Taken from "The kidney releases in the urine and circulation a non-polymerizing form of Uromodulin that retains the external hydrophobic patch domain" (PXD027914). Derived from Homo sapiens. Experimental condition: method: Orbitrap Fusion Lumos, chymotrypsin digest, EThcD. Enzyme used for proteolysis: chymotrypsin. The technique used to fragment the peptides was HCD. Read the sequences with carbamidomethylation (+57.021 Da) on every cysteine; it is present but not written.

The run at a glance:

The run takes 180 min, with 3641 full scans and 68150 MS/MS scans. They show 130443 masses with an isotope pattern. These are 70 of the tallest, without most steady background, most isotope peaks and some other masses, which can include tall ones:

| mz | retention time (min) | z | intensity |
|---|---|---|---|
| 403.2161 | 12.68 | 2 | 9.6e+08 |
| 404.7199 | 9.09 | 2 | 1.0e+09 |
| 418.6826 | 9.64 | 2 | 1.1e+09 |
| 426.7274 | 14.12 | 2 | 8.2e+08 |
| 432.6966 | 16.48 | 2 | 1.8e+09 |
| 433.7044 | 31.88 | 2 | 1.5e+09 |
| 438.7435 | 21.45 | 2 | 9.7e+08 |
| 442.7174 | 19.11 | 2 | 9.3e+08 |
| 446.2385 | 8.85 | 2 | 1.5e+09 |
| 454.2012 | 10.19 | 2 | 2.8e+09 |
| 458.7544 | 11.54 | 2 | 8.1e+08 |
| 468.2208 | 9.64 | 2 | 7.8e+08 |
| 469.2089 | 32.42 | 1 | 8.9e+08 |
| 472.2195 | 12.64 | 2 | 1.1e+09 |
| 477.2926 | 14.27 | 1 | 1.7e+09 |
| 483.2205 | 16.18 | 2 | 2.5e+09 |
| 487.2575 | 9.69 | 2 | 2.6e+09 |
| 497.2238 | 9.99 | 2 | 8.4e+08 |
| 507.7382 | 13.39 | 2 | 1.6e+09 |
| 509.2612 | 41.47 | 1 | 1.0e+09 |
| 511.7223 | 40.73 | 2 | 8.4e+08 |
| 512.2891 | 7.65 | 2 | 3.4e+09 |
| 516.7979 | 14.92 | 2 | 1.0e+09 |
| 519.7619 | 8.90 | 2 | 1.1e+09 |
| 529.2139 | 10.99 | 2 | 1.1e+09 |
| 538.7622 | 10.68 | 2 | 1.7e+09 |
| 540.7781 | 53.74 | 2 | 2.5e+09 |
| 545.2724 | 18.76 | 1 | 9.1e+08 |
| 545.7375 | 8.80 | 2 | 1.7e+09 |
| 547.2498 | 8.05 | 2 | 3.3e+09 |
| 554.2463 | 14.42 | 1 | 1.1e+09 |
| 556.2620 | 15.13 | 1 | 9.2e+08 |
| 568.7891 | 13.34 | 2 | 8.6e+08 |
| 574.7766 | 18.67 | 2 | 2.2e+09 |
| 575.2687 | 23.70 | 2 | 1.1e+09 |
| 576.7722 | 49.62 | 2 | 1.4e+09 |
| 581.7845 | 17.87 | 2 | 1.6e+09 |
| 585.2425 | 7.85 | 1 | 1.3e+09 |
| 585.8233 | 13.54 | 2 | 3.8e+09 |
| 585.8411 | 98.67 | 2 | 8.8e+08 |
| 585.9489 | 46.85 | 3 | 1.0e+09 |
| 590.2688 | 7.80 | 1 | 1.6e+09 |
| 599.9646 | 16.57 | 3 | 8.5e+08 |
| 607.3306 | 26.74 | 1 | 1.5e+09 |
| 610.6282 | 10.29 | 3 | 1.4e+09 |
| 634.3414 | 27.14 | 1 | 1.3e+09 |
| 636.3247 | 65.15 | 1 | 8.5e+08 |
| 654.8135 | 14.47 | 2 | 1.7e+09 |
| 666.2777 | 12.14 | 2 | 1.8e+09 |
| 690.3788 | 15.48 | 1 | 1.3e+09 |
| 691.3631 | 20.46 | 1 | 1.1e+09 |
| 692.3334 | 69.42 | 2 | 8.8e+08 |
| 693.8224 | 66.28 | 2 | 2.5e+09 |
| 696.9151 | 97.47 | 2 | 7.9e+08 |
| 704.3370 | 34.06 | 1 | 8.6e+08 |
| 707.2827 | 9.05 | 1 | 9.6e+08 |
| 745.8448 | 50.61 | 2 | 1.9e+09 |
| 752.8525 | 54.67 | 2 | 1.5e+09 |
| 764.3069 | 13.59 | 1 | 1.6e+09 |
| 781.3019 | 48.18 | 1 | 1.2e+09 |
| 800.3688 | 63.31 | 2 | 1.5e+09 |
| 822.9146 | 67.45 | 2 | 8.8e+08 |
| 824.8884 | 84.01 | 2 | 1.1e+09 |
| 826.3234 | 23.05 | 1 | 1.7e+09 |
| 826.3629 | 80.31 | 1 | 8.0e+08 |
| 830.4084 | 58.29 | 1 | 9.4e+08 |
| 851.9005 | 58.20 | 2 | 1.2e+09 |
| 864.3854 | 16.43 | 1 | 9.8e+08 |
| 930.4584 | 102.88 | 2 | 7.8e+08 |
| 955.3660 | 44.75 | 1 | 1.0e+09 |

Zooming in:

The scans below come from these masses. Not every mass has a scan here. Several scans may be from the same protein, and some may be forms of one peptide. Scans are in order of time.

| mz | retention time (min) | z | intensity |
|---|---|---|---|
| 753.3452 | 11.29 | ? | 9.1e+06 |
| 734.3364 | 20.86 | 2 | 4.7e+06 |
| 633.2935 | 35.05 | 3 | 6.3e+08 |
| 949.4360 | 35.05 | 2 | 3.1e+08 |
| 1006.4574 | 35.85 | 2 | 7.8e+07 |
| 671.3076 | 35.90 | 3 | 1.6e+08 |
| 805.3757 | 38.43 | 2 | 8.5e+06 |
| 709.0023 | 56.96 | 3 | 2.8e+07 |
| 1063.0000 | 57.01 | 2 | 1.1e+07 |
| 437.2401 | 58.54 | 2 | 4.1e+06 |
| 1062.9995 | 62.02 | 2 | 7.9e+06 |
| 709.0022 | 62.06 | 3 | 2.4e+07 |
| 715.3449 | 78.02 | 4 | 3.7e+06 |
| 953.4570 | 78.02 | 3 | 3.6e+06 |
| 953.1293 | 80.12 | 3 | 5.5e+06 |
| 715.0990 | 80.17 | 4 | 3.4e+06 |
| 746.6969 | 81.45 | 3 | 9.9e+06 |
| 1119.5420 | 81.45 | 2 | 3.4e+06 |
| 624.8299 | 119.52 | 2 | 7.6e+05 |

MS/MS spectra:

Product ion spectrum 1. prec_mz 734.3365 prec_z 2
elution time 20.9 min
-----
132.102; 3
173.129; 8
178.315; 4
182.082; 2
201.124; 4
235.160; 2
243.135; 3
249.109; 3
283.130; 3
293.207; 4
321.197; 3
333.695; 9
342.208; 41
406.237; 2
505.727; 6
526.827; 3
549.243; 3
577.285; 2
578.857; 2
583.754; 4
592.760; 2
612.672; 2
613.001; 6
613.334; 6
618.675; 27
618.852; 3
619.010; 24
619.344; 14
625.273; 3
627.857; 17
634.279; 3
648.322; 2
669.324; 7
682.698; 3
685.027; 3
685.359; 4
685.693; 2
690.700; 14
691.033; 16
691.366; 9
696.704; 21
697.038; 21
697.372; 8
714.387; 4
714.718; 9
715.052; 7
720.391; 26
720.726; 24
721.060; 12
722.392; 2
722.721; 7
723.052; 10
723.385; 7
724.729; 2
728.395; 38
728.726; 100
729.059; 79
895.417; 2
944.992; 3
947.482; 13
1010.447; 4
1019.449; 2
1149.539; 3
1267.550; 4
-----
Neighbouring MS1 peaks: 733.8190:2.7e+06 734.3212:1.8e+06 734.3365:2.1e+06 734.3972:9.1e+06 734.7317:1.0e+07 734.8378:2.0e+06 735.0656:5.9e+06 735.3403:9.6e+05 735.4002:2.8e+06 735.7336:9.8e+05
Matched peaks: no ion series assigned
Match: no peptide assigned

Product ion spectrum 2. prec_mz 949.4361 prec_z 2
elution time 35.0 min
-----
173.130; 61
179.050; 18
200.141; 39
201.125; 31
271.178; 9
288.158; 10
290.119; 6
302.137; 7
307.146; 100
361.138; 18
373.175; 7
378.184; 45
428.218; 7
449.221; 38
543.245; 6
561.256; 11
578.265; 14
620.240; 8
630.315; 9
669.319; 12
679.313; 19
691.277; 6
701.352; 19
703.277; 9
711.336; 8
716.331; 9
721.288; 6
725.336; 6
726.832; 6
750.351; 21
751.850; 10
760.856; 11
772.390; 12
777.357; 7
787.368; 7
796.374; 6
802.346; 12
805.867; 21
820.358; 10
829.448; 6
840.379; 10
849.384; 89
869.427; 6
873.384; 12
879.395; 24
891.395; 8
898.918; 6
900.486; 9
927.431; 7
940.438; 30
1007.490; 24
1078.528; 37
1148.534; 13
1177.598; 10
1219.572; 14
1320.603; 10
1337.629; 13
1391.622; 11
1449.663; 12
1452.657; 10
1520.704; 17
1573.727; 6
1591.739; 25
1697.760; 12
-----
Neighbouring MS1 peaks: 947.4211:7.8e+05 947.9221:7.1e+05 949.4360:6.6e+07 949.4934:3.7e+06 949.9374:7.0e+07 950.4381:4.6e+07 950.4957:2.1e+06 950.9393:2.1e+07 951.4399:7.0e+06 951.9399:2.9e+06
Matched peaks: 179.050 = y1 | 307.146 = y2 | 378.184 = y3 | 449.221 = y4 | 578.265 = y5 | 679.313 = y6 | 750.351 = y7 | 879.395 = y8 | 1007.490 = y9 | 1078.528 = y10 | 1177.598 = y11 | 1337.629 = y12 | 669.319 = y12(2+) | 1452.657 = y13 | 726.832 = y13(2+) | 777.357 = y14(2+) | 805.867 = y15(2+) | 1697.760 = y16 | 849.384 = y16(2+) | 898.918 = y17(2+) | 201.125 = b2 | 288.158 = b3 | 561.256 = b6 | 721.288 = b7 | 820.358 = b8 | 891.395 = b9 | 1148.534 = b11 | 1219.572 = b12 | 1449.663 = b14 | 725.336 = b14(2+) | 1520.704 = b15 | 760.856 = b15(2+) | 1591.739 = b16 | 796.374 = b16(2+) | 290.119 = y2-NH3 | 840.379 = y16-H2O(2+) | 428.218 = b5-H2O | 543.245 = b6-H2O | 703.277 = b7-H2O | 802.346 = b8-H2O | 873.384 = b9-H2O | 716.331 = b14-H2O(2+) | 751.850 = b15-H2O(2+) | 1573.727 = b16-H2O | 787.368 = b16-H2O(2+) | 173.130 = a2 | 940.438 = p-H2O(2+) | 200.141 = int(AK) | 271.178 = int(AAK) | 302.137 = int(EAT) | 361.138 = int(SGTD) | 373.175 = int(ATEA)
Match: TVSGTDCVAKEATEAAKC
Certainty: 99%
Protein: Alpha-2-HS-glycoprotein (AHSG, P02765)

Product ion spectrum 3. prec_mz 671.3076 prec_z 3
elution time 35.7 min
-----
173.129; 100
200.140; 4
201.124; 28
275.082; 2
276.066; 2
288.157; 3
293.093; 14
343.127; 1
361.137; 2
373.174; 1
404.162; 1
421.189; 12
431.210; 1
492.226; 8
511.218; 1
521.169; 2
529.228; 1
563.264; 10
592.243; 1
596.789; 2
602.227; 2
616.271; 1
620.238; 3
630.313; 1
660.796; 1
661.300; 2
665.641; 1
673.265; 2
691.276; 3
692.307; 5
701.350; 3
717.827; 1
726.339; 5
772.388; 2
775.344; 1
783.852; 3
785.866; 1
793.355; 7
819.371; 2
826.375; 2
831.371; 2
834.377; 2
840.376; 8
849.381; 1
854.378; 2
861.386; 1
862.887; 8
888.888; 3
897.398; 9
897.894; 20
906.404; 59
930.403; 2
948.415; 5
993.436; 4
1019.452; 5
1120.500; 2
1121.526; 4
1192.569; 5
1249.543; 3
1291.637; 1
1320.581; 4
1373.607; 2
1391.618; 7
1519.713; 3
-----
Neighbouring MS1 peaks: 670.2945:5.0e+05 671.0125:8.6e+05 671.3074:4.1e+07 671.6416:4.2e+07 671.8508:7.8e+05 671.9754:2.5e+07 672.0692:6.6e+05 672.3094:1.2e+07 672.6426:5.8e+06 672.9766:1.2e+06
Relative to scan 2, this peptide measures about 114.04 Da heavier. The peaks in common include that scan's b2 and b3. Shifted by that mass: that scan's y1 to 293.093 (y2 here), y2 to 421.189 (y3 here), y3 to 492.226 (y4 here), y4 to 563.264 (y5 here), y5 to 692.307 (y6 here).
Matched peaks: 293.093 = y2 | 421.189 = y3 | 492.226 = y4 | 563.264 = y5 | 692.307 = y6 | 793.355 = y7 | 993.436 = y9 | 1121.526 = y10 | 1192.569 = y11 | 596.789 = y11(2+) | 1291.637 = y12 | 726.339 = y13(2+) | 783.852 = y14(2+) | 834.377 = y15(2+) | 862.887 = y16(2+) | 906.404 = y17(2+) | 201.124 = b2 | 288.157 = b3 | 275.082 = y2-H2O | 276.066 = y2-NH3 | 404.162 = y3-NH3 | 775.344 = y7-H2O | 717.827 = y13-NH3(2+) | 854.378 = y16-NH3(2+) | 897.398 = y17-H2O(2+) | 897.894 = y17-NH3(2+) | 173.129 = a2 | 665.641 = p-NH3(3+) | 200.140 = int(AK) | 361.137 = int(SGTD) | 373.174 = int(ATEA) | 431.210 = int(AAKC)
Match: TVSGTDCVAKEATEAAKCN
Certainty: 99%
Protein: Alpha-2-HS-glycoprotein (AHSG, P02765)

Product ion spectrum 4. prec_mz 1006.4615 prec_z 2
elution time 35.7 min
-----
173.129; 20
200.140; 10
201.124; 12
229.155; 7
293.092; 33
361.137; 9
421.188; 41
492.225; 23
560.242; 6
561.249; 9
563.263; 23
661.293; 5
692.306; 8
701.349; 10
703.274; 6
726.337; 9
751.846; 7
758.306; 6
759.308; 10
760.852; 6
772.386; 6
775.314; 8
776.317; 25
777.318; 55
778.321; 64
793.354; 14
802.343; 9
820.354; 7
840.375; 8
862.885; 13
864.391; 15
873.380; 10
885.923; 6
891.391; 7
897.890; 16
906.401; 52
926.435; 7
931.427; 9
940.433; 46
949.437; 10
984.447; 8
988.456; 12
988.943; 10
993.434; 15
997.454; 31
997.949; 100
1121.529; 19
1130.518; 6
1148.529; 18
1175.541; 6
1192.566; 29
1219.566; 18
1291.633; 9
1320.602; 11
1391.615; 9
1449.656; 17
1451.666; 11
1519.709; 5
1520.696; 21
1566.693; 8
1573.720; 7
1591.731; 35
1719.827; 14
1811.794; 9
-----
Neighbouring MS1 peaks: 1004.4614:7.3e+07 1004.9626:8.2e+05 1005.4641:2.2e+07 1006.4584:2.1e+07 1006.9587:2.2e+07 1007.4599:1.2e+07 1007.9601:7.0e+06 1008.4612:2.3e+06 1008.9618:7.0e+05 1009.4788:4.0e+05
The same neutral mass as scan 3, at another charge and at about the same time. Recurring here: that scan's y7, y9, y10, y11, y12, y13(2+), y16(2+) and y17(2+).
Matched peaks: 293.092 = y2 | 421.188 = y3 | 492.225 = y4 | 563.263 = y5 | 692.306 = y6 | 793.354 = y7 | 864.391 = y8 | 993.434 = y9 | 1121.529 = y10 | 1192.566 = y11 | 1291.633 = y12 | 1451.666 = y13 | 726.337 = y13(2+) | 1566.693 = y14 | 862.885 = y16(2+) | 1811.794 = y17 | 906.401 = y17(2+) | 201.124 = b2 | 561.249 = b6 | 820.354 = b8 | 891.391 = b9 | 1148.529 = b11 | 1219.566 = b12 | 1449.656 = b14 | 1520.696 = b15 | 760.852 = b15(2+) | 1591.731 = b16 | 1719.827 = b17 | 940.433 = b18(2+) | 1175.541 = y11-NH3 | 897.890 = y17-NH3(2+) | 703.274 = b7-H2O | 802.343 = b8-H2O | 873.380 = b9-H2O | 1130.518 = b11-H2O | 751.846 = b15-H2O(2+) | 1573.720 = b16-H2O | 931.427 = b18-H2O(2+) | 173.129 = a2 | 997.454 = p-H2O(2+) | 997.949 = p-NH3(2+) | 200.140 = int(AK) | 361.137 = int(SGTD)
Match: TVSGTDCVAKEATEAAKCN
Certainty: 99%
Protein: Alpha-2-HS-glycoprotein (AHSG, P02765)

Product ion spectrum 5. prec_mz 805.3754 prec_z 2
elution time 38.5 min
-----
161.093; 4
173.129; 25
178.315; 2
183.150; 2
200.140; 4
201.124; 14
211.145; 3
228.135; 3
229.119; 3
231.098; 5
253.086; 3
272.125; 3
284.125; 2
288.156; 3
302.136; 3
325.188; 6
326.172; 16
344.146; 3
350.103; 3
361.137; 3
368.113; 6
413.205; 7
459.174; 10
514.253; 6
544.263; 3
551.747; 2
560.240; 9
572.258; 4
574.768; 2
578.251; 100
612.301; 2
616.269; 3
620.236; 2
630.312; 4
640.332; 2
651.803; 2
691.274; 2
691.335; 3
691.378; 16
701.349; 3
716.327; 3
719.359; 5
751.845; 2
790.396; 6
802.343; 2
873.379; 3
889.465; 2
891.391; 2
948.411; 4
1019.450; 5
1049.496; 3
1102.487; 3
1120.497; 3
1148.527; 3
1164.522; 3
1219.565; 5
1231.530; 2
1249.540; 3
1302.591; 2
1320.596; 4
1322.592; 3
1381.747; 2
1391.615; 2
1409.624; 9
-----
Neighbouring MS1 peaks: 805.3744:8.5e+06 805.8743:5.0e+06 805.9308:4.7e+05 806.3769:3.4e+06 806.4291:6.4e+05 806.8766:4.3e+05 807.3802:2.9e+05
Relative to scan 2, the neutral mass is about 288.12 Da lighter. Recurring here: scan 2's b2, b3, b9, b11 and b12. Moved by the same mass: scan 2's y9 to 719.359 (y7 here), y10 to 790.396 (y8 here), y11 to 889.465 (y9 here), y12 to 1049.496 (y10 here), y13 to 1164.522 (y11 here).
Matched peaks: 161.093 = y2 | 719.359 = y7 | 790.396 = y8 | 889.465 = y9 | 1049.496 = y10 | 1164.522 = y11 | 1322.592 = y13 | 1409.624 = y14 | 201.124 = b2 | 288.156 = b3 | 891.391 = b9 | 1148.527 = b11 | 574.768 = b11(2+) | 1219.565 = b12 | 272.125 = y3-H2O | 701.349 = y7-H2O | 1391.615 = y14-H2O | 802.343 = b8-H2O | 873.379 = b9-H2O | 1302.591 = b13-H2O | 651.803 = b13-H2O(2+) | 716.327 = b14-H2O(2+) | 751.845 = b15-H2O(2+) | 173.129 = a2 | 284.125 = int(EAT-H2O) | 302.136 = int(EAT) | 361.137 = int(SGTD)
Match: TVSGTDCVAKEATEAA
Certainty: 99%
Protein: Alpha-2-HS-glycoprotein (AHSG, P02765)

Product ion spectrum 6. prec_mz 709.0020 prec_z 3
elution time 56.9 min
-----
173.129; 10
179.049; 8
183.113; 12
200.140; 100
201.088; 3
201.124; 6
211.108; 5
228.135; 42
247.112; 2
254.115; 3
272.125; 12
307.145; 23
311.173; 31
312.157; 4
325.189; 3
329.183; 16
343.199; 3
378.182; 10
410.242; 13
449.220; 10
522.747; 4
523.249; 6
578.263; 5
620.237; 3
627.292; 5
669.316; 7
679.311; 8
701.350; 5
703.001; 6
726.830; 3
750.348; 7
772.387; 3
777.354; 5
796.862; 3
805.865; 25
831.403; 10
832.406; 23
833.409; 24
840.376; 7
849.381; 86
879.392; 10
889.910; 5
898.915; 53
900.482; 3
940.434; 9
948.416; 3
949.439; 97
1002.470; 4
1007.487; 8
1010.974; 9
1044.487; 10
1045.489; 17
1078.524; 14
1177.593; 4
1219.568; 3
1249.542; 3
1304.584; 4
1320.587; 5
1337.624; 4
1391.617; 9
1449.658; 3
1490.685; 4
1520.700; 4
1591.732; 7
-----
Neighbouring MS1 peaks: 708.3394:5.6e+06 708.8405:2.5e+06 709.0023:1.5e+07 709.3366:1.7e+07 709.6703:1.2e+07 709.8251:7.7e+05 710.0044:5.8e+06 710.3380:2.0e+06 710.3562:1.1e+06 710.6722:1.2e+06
Against scan 4, the neutral mass is about 113.08 Da heavier. Recurring here: that scan's b2, b12, b14, b15, b16 and b18(2+).
Matched peaks: 201.124 = b2 | 1219.568 = b12 | 1449.658 = b14 | 1520.700 = b15 | 1591.732 = b16 | 940.434 = b18(2+) | 228.135 = y2-H2O | 183.113 = b2-H2O | 173.129 = a2 | 703.001 = p-H2O(3+)
Match: TVSGTDCVAKEATEAAKCNL
Certainty: 90%
Protein: Alpha-2-HS-glycoprotein (AHSG, P02765)

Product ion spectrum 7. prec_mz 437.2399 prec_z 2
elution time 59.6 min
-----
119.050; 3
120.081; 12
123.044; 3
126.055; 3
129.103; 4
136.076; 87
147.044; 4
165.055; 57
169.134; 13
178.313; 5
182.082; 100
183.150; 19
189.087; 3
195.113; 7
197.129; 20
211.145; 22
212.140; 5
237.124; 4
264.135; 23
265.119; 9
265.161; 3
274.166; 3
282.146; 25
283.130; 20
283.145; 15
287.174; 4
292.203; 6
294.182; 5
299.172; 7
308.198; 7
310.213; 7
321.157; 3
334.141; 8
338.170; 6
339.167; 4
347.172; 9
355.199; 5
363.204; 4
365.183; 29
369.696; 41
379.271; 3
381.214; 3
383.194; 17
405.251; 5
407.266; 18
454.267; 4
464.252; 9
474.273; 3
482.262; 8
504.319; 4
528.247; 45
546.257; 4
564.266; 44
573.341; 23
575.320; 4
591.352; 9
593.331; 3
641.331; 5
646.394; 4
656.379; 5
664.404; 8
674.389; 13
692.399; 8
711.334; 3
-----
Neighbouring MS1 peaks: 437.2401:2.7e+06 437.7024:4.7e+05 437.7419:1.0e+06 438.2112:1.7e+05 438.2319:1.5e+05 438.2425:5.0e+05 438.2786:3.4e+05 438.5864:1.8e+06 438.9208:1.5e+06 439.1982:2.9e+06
Matched peaks: 182.082 = y1 | 283.130 = y2 | 564.266 = y5 | 197.129 = b2 | 310.213 = b3 | 407.266 = b4 | 504.319 = b5 | 591.352 = b6 | 692.399 = b7 | 265.119 = y2-H2O | 546.257 = y5-H2O | 292.203 = b3-H2O | 573.341 = b6-H2O | 674.389 = b7-H2O | 169.134 = a2 | 379.271 = a4 | 664.404 = a7 | 183.150 = int(PL-CO) | 189.087 = int(ST) | 195.113 = int(PP) | 211.145 = int(PL) | 264.135 = int(PPS-H2O) | 282.146 = int(PPS) | 308.198 = int(PLP) | 383.194 = int(PPST) | 405.251 = int(PLPP) | 593.331 = int(PLPPST) | 136.076 = imm. Y
Match: VPLPPSTY
Certainty: 99%
Protein: Alpha-2-HS-glycoprotein (AHSG, P02765)

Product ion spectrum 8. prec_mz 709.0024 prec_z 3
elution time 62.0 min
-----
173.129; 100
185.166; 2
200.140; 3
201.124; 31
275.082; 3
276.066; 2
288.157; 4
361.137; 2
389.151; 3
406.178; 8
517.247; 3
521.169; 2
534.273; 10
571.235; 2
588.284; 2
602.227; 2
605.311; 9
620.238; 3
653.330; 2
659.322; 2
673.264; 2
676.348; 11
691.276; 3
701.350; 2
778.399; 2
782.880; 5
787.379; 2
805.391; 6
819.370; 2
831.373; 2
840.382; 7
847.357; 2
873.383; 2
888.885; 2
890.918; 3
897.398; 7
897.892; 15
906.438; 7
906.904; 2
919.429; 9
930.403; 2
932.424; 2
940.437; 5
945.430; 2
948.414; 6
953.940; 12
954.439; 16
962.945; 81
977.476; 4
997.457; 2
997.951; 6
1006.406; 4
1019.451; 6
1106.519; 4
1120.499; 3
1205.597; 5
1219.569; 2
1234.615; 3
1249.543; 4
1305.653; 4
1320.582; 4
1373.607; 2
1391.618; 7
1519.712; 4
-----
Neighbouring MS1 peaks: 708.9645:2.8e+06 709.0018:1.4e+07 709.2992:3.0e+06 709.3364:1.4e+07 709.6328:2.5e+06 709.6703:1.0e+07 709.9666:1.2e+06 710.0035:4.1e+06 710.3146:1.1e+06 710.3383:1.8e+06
The same precursor as scan 6, but 5 min later. The peaks in common include scan 6's b2, b12 and b18(2+).
Matched peaks: 406.178 = y3 | 534.273 = y4 | 605.311 = y5 | 676.348 = y6 | 805.391 = y7 | 906.438 = y8 | 977.476 = y9 | 1106.519 = y10 | 1234.615 = y11 | 1305.653 = y12 | 653.330 = y12(2+) | 782.880 = y14(2+) | 890.918 = y16(2+) | 919.429 = y17(2+) | 962.945 = y18(2+) | 201.124 = b2 | 288.157 = b3 | 1219.569 = b12 | 940.437 = b18(2+) | 997.457 = b19(2+) | 389.151 = y3-NH3 | 517.247 = y4-NH3 | 588.284 = y5-NH3 | 659.322 = y6-NH3 | 787.379 = y7-H2O | 953.940 = y18-H2O(2+) | 954.439 = y18-NH3(2+) | 873.383 = b9-H2O | 173.129 = a2 | 200.140 = int(AK) | 275.082 = int(CN) | 276.066 = int(DC) | 361.137 = int(SGTD)
Match: TVSGTDCVAKEATEAAKCNL
Certainty: 99%
Protein: Alpha-2-HS-glycoprotein (AHSG, P02765)

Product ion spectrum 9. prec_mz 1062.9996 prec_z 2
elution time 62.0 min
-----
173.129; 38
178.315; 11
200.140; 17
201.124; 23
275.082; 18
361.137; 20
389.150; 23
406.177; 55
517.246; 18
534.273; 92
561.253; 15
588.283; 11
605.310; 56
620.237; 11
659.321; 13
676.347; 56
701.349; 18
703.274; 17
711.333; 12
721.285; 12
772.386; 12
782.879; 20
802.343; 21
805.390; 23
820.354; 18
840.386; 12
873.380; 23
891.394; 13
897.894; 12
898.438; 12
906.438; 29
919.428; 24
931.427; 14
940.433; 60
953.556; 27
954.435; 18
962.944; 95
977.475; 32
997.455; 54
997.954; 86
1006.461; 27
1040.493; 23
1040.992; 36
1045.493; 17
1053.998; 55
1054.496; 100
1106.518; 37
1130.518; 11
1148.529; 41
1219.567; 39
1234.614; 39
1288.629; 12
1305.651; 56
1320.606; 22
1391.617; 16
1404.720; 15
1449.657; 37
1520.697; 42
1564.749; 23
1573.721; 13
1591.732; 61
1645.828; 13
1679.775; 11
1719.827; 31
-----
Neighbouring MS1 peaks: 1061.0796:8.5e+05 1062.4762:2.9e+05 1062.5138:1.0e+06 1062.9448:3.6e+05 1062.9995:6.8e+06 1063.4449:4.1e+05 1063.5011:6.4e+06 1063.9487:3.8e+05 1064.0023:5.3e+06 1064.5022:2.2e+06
Same neutral mass as scan 6, at another charge, but 5 min later. The peaks in common include that scan's b2, b12, b14, b15, b16 and b18(2+).
Matched peaks: 406.177 = y3 | 534.273 = y4 | 605.310 = y5 | 676.347 = y6 | 805.390 = y7 | 906.438 = y8 | 977.475 = y9 | 1106.518 = y10 | 1234.614 = y11 | 1305.651 = y12 | 1404.720 = y13 | 1564.749 = y14 | 782.879 = y14(2+) | 1679.775 = y15 | 840.386 = y15(2+) | 919.428 = y17(2+) | 962.944 = y18(2+) | 201.124 = b2 | 561.253 = b6 | 721.285 = b7 | 820.354 = b8 | 891.394 = b9 | 1148.529 = b11 | 1219.567 = b12 | 1320.606 = b13 | 1449.657 = b14 | 1520.697 = b15 | 1591.732 = b16 | 1719.827 = b17 | 940.433 = b18(2+) | 997.455 = b19(2+) | 389.150 = y3-NH3 | 517.246 = y4-NH3 | 588.283 = y5-NH3 | 659.321 = y6-NH3 | 1288.629 = y12-NH3 | 954.435 = y18-NH3(2+) | 703.274 = b7-H2O | 802.343 = b8-H2O | 873.380 = b9-H2O | 1130.518 = b11-H2O | 1573.721 = b16-H2O | 931.427 = b18-H2O(2+) | 173.129 = a2 | 1053.998 = p-H2O(2+) | 1054.496 = p-NH3(2+) | 200.140 = int(AK) | 275.082 = int(CN) | 361.137 = int(SGTD) | 997.954 = b19(2+) M+1
Match: TVSGTDCVAKEATEAAKCNL
Certainty: 99%
Protein: Alpha-2-HS-glycoprotein (AHSG, P02765)

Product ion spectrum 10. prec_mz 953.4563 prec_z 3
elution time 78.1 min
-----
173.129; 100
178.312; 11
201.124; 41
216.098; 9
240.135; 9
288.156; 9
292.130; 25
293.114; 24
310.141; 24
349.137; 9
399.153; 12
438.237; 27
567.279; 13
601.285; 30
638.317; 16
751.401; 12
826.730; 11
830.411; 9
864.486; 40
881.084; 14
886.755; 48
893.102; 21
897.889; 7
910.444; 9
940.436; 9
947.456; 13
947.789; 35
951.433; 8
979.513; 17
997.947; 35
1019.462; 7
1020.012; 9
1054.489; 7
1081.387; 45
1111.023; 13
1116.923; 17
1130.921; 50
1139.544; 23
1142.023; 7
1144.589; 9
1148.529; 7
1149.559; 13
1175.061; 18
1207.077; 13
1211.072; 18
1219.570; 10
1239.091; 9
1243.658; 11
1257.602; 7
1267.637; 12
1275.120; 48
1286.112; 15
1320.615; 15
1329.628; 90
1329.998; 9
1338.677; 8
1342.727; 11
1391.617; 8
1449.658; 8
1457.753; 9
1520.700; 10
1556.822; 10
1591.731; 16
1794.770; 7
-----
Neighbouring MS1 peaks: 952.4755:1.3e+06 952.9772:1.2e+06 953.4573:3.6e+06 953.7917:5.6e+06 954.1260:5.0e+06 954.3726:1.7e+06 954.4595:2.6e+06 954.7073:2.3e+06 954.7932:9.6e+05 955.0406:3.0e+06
Relative to scan 8, the neutral mass is about 733.36 Da heavier. Recurring here: that scan's b2, b3, b12 and b18(2+). Moved by the same mass, divided by the ion's charge: that scan's y3 to 1139.544 (y9 here), y4 to 1267.637 (y10 here), y5 to 1338.677 (y11 here), y12(2+) to 1020.012 (y18(2+) here), y14(2+) to 1149.559 (y20(2+) here).
Matched peaks: 310.141 = y2 | 438.237 = y3 | 567.279 = y4 | 638.317 = y5 | 751.401 = y6 | 864.486 = y7 | 979.513 = y8 | 1139.544 = y9 | 1267.637 = y10 | 1338.677 = y11 | 1020.012 = y18(2+) | 1149.559 = y20(2+) | 1207.077 = y21(2+) | 1257.602 = y22(2+) | 1286.112 = y23(2+) | 1329.628 = y24(2+) | 886.755 = y24(3+) | 201.124 = b2 | 288.156 = b3 | 1148.529 = b11 | 1219.570 = b12 | 1320.615 = b13 | 1449.658 = b14 | 1520.700 = b15 | 1591.731 = b16 | 940.436 = b18(2+) | 997.947 = b19(2+) | 1054.489 = b20(2+) | 1111.023 = b21(2+) | 1211.072 = b23(2+) | 1275.120 = b24(2+) | 292.130 = y2-H2O | 293.114 = y2-NH3 | 601.285 = b12-H2O(2+) | 173.129 = a2 | 947.456 = p-H2O(3+) | 947.789 = p-NH3(3+)
Match: TVSGTDCVAKEATEAAKCN[+0.9840]LLAEKQY
Certainty: 99%
Protein: Alpha-2-HS-glycoprotein (AHSG, P02765)

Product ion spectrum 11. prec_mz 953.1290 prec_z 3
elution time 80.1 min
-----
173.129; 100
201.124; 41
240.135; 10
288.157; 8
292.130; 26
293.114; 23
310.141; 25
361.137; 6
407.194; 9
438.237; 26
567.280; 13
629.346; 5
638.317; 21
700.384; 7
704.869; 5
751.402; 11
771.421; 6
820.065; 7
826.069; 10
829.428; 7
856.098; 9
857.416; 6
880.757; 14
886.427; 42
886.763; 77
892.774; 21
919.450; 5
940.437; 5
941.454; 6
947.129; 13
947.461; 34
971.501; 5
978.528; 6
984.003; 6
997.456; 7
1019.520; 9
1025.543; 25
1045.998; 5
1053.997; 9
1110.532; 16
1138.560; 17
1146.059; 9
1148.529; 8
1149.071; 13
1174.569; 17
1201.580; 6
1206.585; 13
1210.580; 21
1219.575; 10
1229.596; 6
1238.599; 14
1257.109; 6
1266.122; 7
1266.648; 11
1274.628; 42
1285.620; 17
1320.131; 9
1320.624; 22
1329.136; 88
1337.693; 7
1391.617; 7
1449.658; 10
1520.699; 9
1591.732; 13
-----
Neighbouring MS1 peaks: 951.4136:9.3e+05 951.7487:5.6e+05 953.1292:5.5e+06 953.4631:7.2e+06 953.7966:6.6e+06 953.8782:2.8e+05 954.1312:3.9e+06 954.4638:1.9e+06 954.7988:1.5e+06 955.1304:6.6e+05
Compared with scan 10, this peptide measures about 0.98 Da lighter. Recurring here: that scan's b15, b16, b18(2+), y2, y3, y4, y5 and y6. Shifted by that mass, divided by the ion's charge: scan 10's b19(2+) to 997.456, b20(2+) to 1053.997, b21(2+) to 1110.532, b23(2+) to 1210.580, b24(2+) to 1274.628.
Matched peaks: 310.141 = y2 | 438.237 = y3 | 567.280 = y4 | 638.317 = y5 | 751.402 = y6 | 978.528 = y8 | 1138.560 = y9 | 1266.648 = y10 | 1337.693 = y11 | 704.869 = y12(2+) | 984.003 = y17(2+) | 1019.520 = y18(2+) | 1149.071 = y20(2+) | 1206.585 = y21(2+) | 1257.109 = y22(2+) | 1285.620 = y23(2+) | 857.416 = y23(3+) | 1329.136 = y24(2+) | 886.427 = y24(3+) | 919.450 = y25(3+) | 201.124 = b2 | 288.157 = b3 | 1148.529 = b11 | 1219.575 = b12 | 1320.624 = b13 | 1449.658 = b14 | 1520.699 = b15 | 1591.732 = b16 | 940.437 = b18(2+) | 997.456 = b19(2+) | 1053.997 = b20(2+) | 1110.532 = b21(2+) | 1146.059 = b22(2+) | 1210.580 = b23(2+) | 1274.628 = b24(2+) | 292.130 = y2-H2O | 293.114 = y2-NH3 | 1320.131 = y24-H2O(2+) | 1201.580 = b23-H2O(2+) | 1266.122 = b24-NH3(2+) | 173.129 = a2 | 947.129 = p-H2O(3+) | 947.461 = p-NH3(3+) | 361.137 = int(SGTD) | 886.763 = y24(3+) M+1
Match: TVSGTDCVAKEATEAAKCNLLAEKQY
Certainty: 99%
Protein: Alpha-2-HS-glycoprotein (AHSG, P02765)

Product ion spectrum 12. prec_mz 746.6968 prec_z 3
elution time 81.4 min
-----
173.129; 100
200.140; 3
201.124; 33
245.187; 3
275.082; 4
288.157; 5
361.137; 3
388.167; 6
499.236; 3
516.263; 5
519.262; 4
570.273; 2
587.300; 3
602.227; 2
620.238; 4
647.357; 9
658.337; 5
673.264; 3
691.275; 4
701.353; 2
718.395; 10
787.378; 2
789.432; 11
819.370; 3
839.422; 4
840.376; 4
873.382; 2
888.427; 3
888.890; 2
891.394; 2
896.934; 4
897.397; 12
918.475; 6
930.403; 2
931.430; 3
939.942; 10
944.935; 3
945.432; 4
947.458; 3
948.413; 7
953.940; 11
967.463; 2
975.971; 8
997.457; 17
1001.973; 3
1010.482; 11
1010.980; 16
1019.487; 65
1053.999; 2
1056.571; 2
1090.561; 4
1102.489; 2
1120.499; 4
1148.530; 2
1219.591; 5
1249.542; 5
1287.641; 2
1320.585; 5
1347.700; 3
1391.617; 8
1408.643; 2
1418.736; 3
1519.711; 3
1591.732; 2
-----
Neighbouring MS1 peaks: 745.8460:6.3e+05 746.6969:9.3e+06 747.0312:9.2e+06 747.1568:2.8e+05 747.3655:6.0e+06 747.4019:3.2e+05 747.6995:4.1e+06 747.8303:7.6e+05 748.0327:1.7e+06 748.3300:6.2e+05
Compared with scan 8, this peptide measures about 113.08 Da heavier. Recurring here: scan 8's b2, b3 and b19(2+). Moved by the same mass: that scan's y3 to 519.262 (y4 here), y4 to 647.357 (y5 here), y5 to 718.395 (y6 here), y6 to 789.432 (y7 here), y7 to 918.475 (y8 here).
Matched peaks: 245.187 = y2 | 519.262 = y4 | 647.357 = y5 | 718.395 = y6 | 789.432 = y7 | 918.475 = y8 | 1090.561 = y10 | 1347.700 = y12 | 1418.736 = y13 | 839.422 = y15(2+) | 896.934 = y16(2+) | 947.458 = y17(2+) | 975.971 = y18(2+) | 201.124 = b2 | 288.157 = b3 | 891.394 = b9 | 1019.487 = b10 | 1148.530 = b11 | 1591.732 = b16 | 997.457 = b19(2+) | 1053.999 = b20(2+) | 888.427 = y16-NH3(2+) | 967.463 = y18-NH3(2+) | 1010.482 = y19-H2O(2+) | 1010.980 = y19-NH3(2+) | 873.382 = b9-H2O | 931.430 = b18-H2O(2+) | 173.129 = a2 | 200.140 = int(AK) | 275.082 = int(CN) | 361.137 = int(SGTD) | 388.167 = int(CNL) | 516.263 = int(KCNL)
Match: TVSGTDCVAKEATEAAKCNLL
Certainty: 99%
Protein: Alpha-2-HS-glycoprotein (AHSG, P02765)

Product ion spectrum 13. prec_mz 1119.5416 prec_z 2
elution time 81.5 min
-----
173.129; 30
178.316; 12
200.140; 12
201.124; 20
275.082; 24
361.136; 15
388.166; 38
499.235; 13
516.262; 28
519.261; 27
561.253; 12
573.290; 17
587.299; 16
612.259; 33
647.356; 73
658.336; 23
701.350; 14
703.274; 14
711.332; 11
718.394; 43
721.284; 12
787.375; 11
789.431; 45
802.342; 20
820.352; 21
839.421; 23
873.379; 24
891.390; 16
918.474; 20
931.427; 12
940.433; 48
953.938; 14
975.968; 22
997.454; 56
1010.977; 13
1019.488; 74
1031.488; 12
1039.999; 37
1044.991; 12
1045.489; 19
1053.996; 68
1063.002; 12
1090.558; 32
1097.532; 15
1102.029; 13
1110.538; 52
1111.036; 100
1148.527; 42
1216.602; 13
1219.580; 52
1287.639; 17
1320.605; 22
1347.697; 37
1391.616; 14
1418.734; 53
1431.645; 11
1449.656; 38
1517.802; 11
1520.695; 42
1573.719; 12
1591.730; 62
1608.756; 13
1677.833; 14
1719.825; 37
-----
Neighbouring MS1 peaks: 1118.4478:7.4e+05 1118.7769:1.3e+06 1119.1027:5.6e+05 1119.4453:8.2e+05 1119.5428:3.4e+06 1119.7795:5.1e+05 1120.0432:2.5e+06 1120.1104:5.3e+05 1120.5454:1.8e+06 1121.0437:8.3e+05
The same neutral mass as scan 12, at another charge and at about the same time. The peaks in common include that scan's y6, y7, y8, y10, y12, y13, y15(2+) and y18(2+).
Matched peaks: 519.261 = y4 | 647.356 = y5 | 718.394 = y6 | 789.431 = y7 | 918.474 = y8 | 1090.558 = y10 | 1347.697 = y12 | 1418.734 = y13 | 1517.802 = y14 | 1677.833 = y15 | 839.421 = y15(2+) | 975.968 = y18(2+) | 201.124 = b2 | 561.253 = b6 | 721.284 = b7 | 820.352 = b8 | 891.390 = b9 | 1019.488 = b10 | 1148.527 = b11 | 1320.605 = b13 | 1449.656 = b14 | 1520.695 = b15 | 1591.730 = b16 | 1719.825 = b17 | 940.433 = b18(2+) | 997.454 = b19(2+) | 1053.996 = b20(2+) | 1010.977 = y19-NH3(2+) | 703.274 = b7-H2O | 802.342 = b8-H2O | 873.379 = b9-H2O | 1431.645 = b14-H2O | 1573.719 = b16-H2O | 931.427 = b18-H2O(2+) | 1044.991 = b20-H2O(2+) | 1045.489 = b20-NH3(2+) | 173.129 = a2 | 1110.538 = p-H2O(2+) | 1111.036 = p-NH3(2+) | 200.140 = int(AK) | 275.082 = int(CN) | 361.136 = int(SGTD) | 388.166 = int(CNL) | 516.262 = int(KCNL)
Match: TVSGTDCVAKEATEAAKCNLL
Certainty: 99%
Protein: Alpha-2-HS-glycoprotein (AHSG, P02765)

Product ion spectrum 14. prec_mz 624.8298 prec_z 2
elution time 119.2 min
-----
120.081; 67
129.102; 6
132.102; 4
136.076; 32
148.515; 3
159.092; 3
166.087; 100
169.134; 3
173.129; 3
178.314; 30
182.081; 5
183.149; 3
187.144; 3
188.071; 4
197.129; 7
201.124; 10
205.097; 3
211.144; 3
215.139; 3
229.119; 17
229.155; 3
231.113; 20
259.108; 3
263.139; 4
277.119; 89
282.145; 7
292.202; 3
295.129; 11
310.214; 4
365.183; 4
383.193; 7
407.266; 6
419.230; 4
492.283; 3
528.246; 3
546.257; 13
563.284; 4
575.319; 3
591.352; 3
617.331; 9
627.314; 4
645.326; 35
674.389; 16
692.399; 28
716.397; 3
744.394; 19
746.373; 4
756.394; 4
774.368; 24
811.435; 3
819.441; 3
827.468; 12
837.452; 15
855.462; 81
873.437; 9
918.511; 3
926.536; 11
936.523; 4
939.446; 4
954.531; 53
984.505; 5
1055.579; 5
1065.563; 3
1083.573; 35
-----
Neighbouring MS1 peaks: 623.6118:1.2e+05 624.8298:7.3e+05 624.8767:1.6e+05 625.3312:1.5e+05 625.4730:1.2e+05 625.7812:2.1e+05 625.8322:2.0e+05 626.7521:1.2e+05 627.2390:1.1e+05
Compared with scan 7, the neutral mass is about 375.18 Da heavier. Shared peaks include that scan's b2, b3, b4, b6 and b7. Shifted by that mass: that scan's y5 to 939.446 (y8 here).
Matched peaks: 166.087 = y1 | 295.129 = y2 | 939.446 = y8 | 197.129 = b2 | 310.214 = b3 | 407.266 = b4 | 591.352 = b6 | 692.399 = b7 | 855.462 = b8 | 954.531 = b9 | 1083.573 = b10 | 277.119 = y2-H2O | 292.202 = b3-H2O | 674.389 = b7-H2O | 837.452 = b8-H2O | 936.523 = b9-H2O | 1065.563 = b10-H2O | 169.134 = a2 | 827.468 = a8 | 926.536 = a9 | 1055.579 = a10 | 183.149 = int(PL-CO) | 201.124 = int(VE-CO) | 211.144 = int(PL) | 229.119 = int(VE) | 263.139 = int(YV) | 282.145 = int(PPS) | 383.193 = int(PPST) | 492.283 = int(PLPPS) | 546.257 = int(PPSTY) | 645.326 = int(PPSTYV) | 120.081 = imm. F | 136.076 = imm. Y
Match: VPLPPSTYVEF
Certainty: 99%
Protein: Alpha-2-HS-glycoprotein (AHSG, P02765)

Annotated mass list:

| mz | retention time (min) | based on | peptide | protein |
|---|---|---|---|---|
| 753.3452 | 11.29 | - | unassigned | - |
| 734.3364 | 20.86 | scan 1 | unassigned | - |
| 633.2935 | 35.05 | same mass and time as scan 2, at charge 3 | TVSGTDCVAKEATEAAKC | AHSG |
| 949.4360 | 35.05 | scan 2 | TVSGTDCVAKEATEAAKC | AHSG |
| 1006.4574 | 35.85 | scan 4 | TVSGTDCVAKEATEAAKCN | AHSG |
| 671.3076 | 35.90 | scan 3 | TVSGTDCVAKEATEAAKCN | AHSG |
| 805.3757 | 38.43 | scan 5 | TVSGTDCVAKEATEAA | AHSG |
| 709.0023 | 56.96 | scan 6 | TVSGTDCVAKEATEAAKCNL | AHSG |
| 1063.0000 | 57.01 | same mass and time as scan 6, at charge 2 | TVSGTDCVAKEATEAAKCNL | AHSG |
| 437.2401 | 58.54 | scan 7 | VPLPPSTY | AHSG |
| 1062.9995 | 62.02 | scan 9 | TVSGTDCVAKEATEAAKCNL | AHSG |
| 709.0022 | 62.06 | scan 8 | TVSGTDCVAKEATEAAKCNL | AHSG |
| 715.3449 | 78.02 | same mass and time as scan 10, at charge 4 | TVSGTDCVAKEATEAAKCN[+0.9840]LLAEKQY | AHSG |
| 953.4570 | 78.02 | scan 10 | TVSGTDCVAKEATEAAKCN[+0.9840]LLAEKQY | AHSG |
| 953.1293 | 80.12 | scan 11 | TVSGTDCVAKEATEAAKCNLLAEKQY | AHSG |
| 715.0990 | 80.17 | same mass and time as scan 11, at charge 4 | TVSGTDCVAKEATEAAKCNLLAEKQY | AHSG |
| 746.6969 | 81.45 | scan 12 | TVSGTDCVAKEATEAAKCNLL | AHSG |
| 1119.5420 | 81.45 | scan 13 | TVSGTDCVAKEATEAAKCNLL | AHSG |
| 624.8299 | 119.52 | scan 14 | VPLPPSTYVEF | AHSG |

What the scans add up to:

- Scans 2, 3, 4, 5, 6, 7, 8, 9, 10, 11, 12, 13 and 14: 8 peptides of Alpha-2-HS-glycoprotein (AHSG, P02765). These scans cover residues 191-227 of its 367 residues.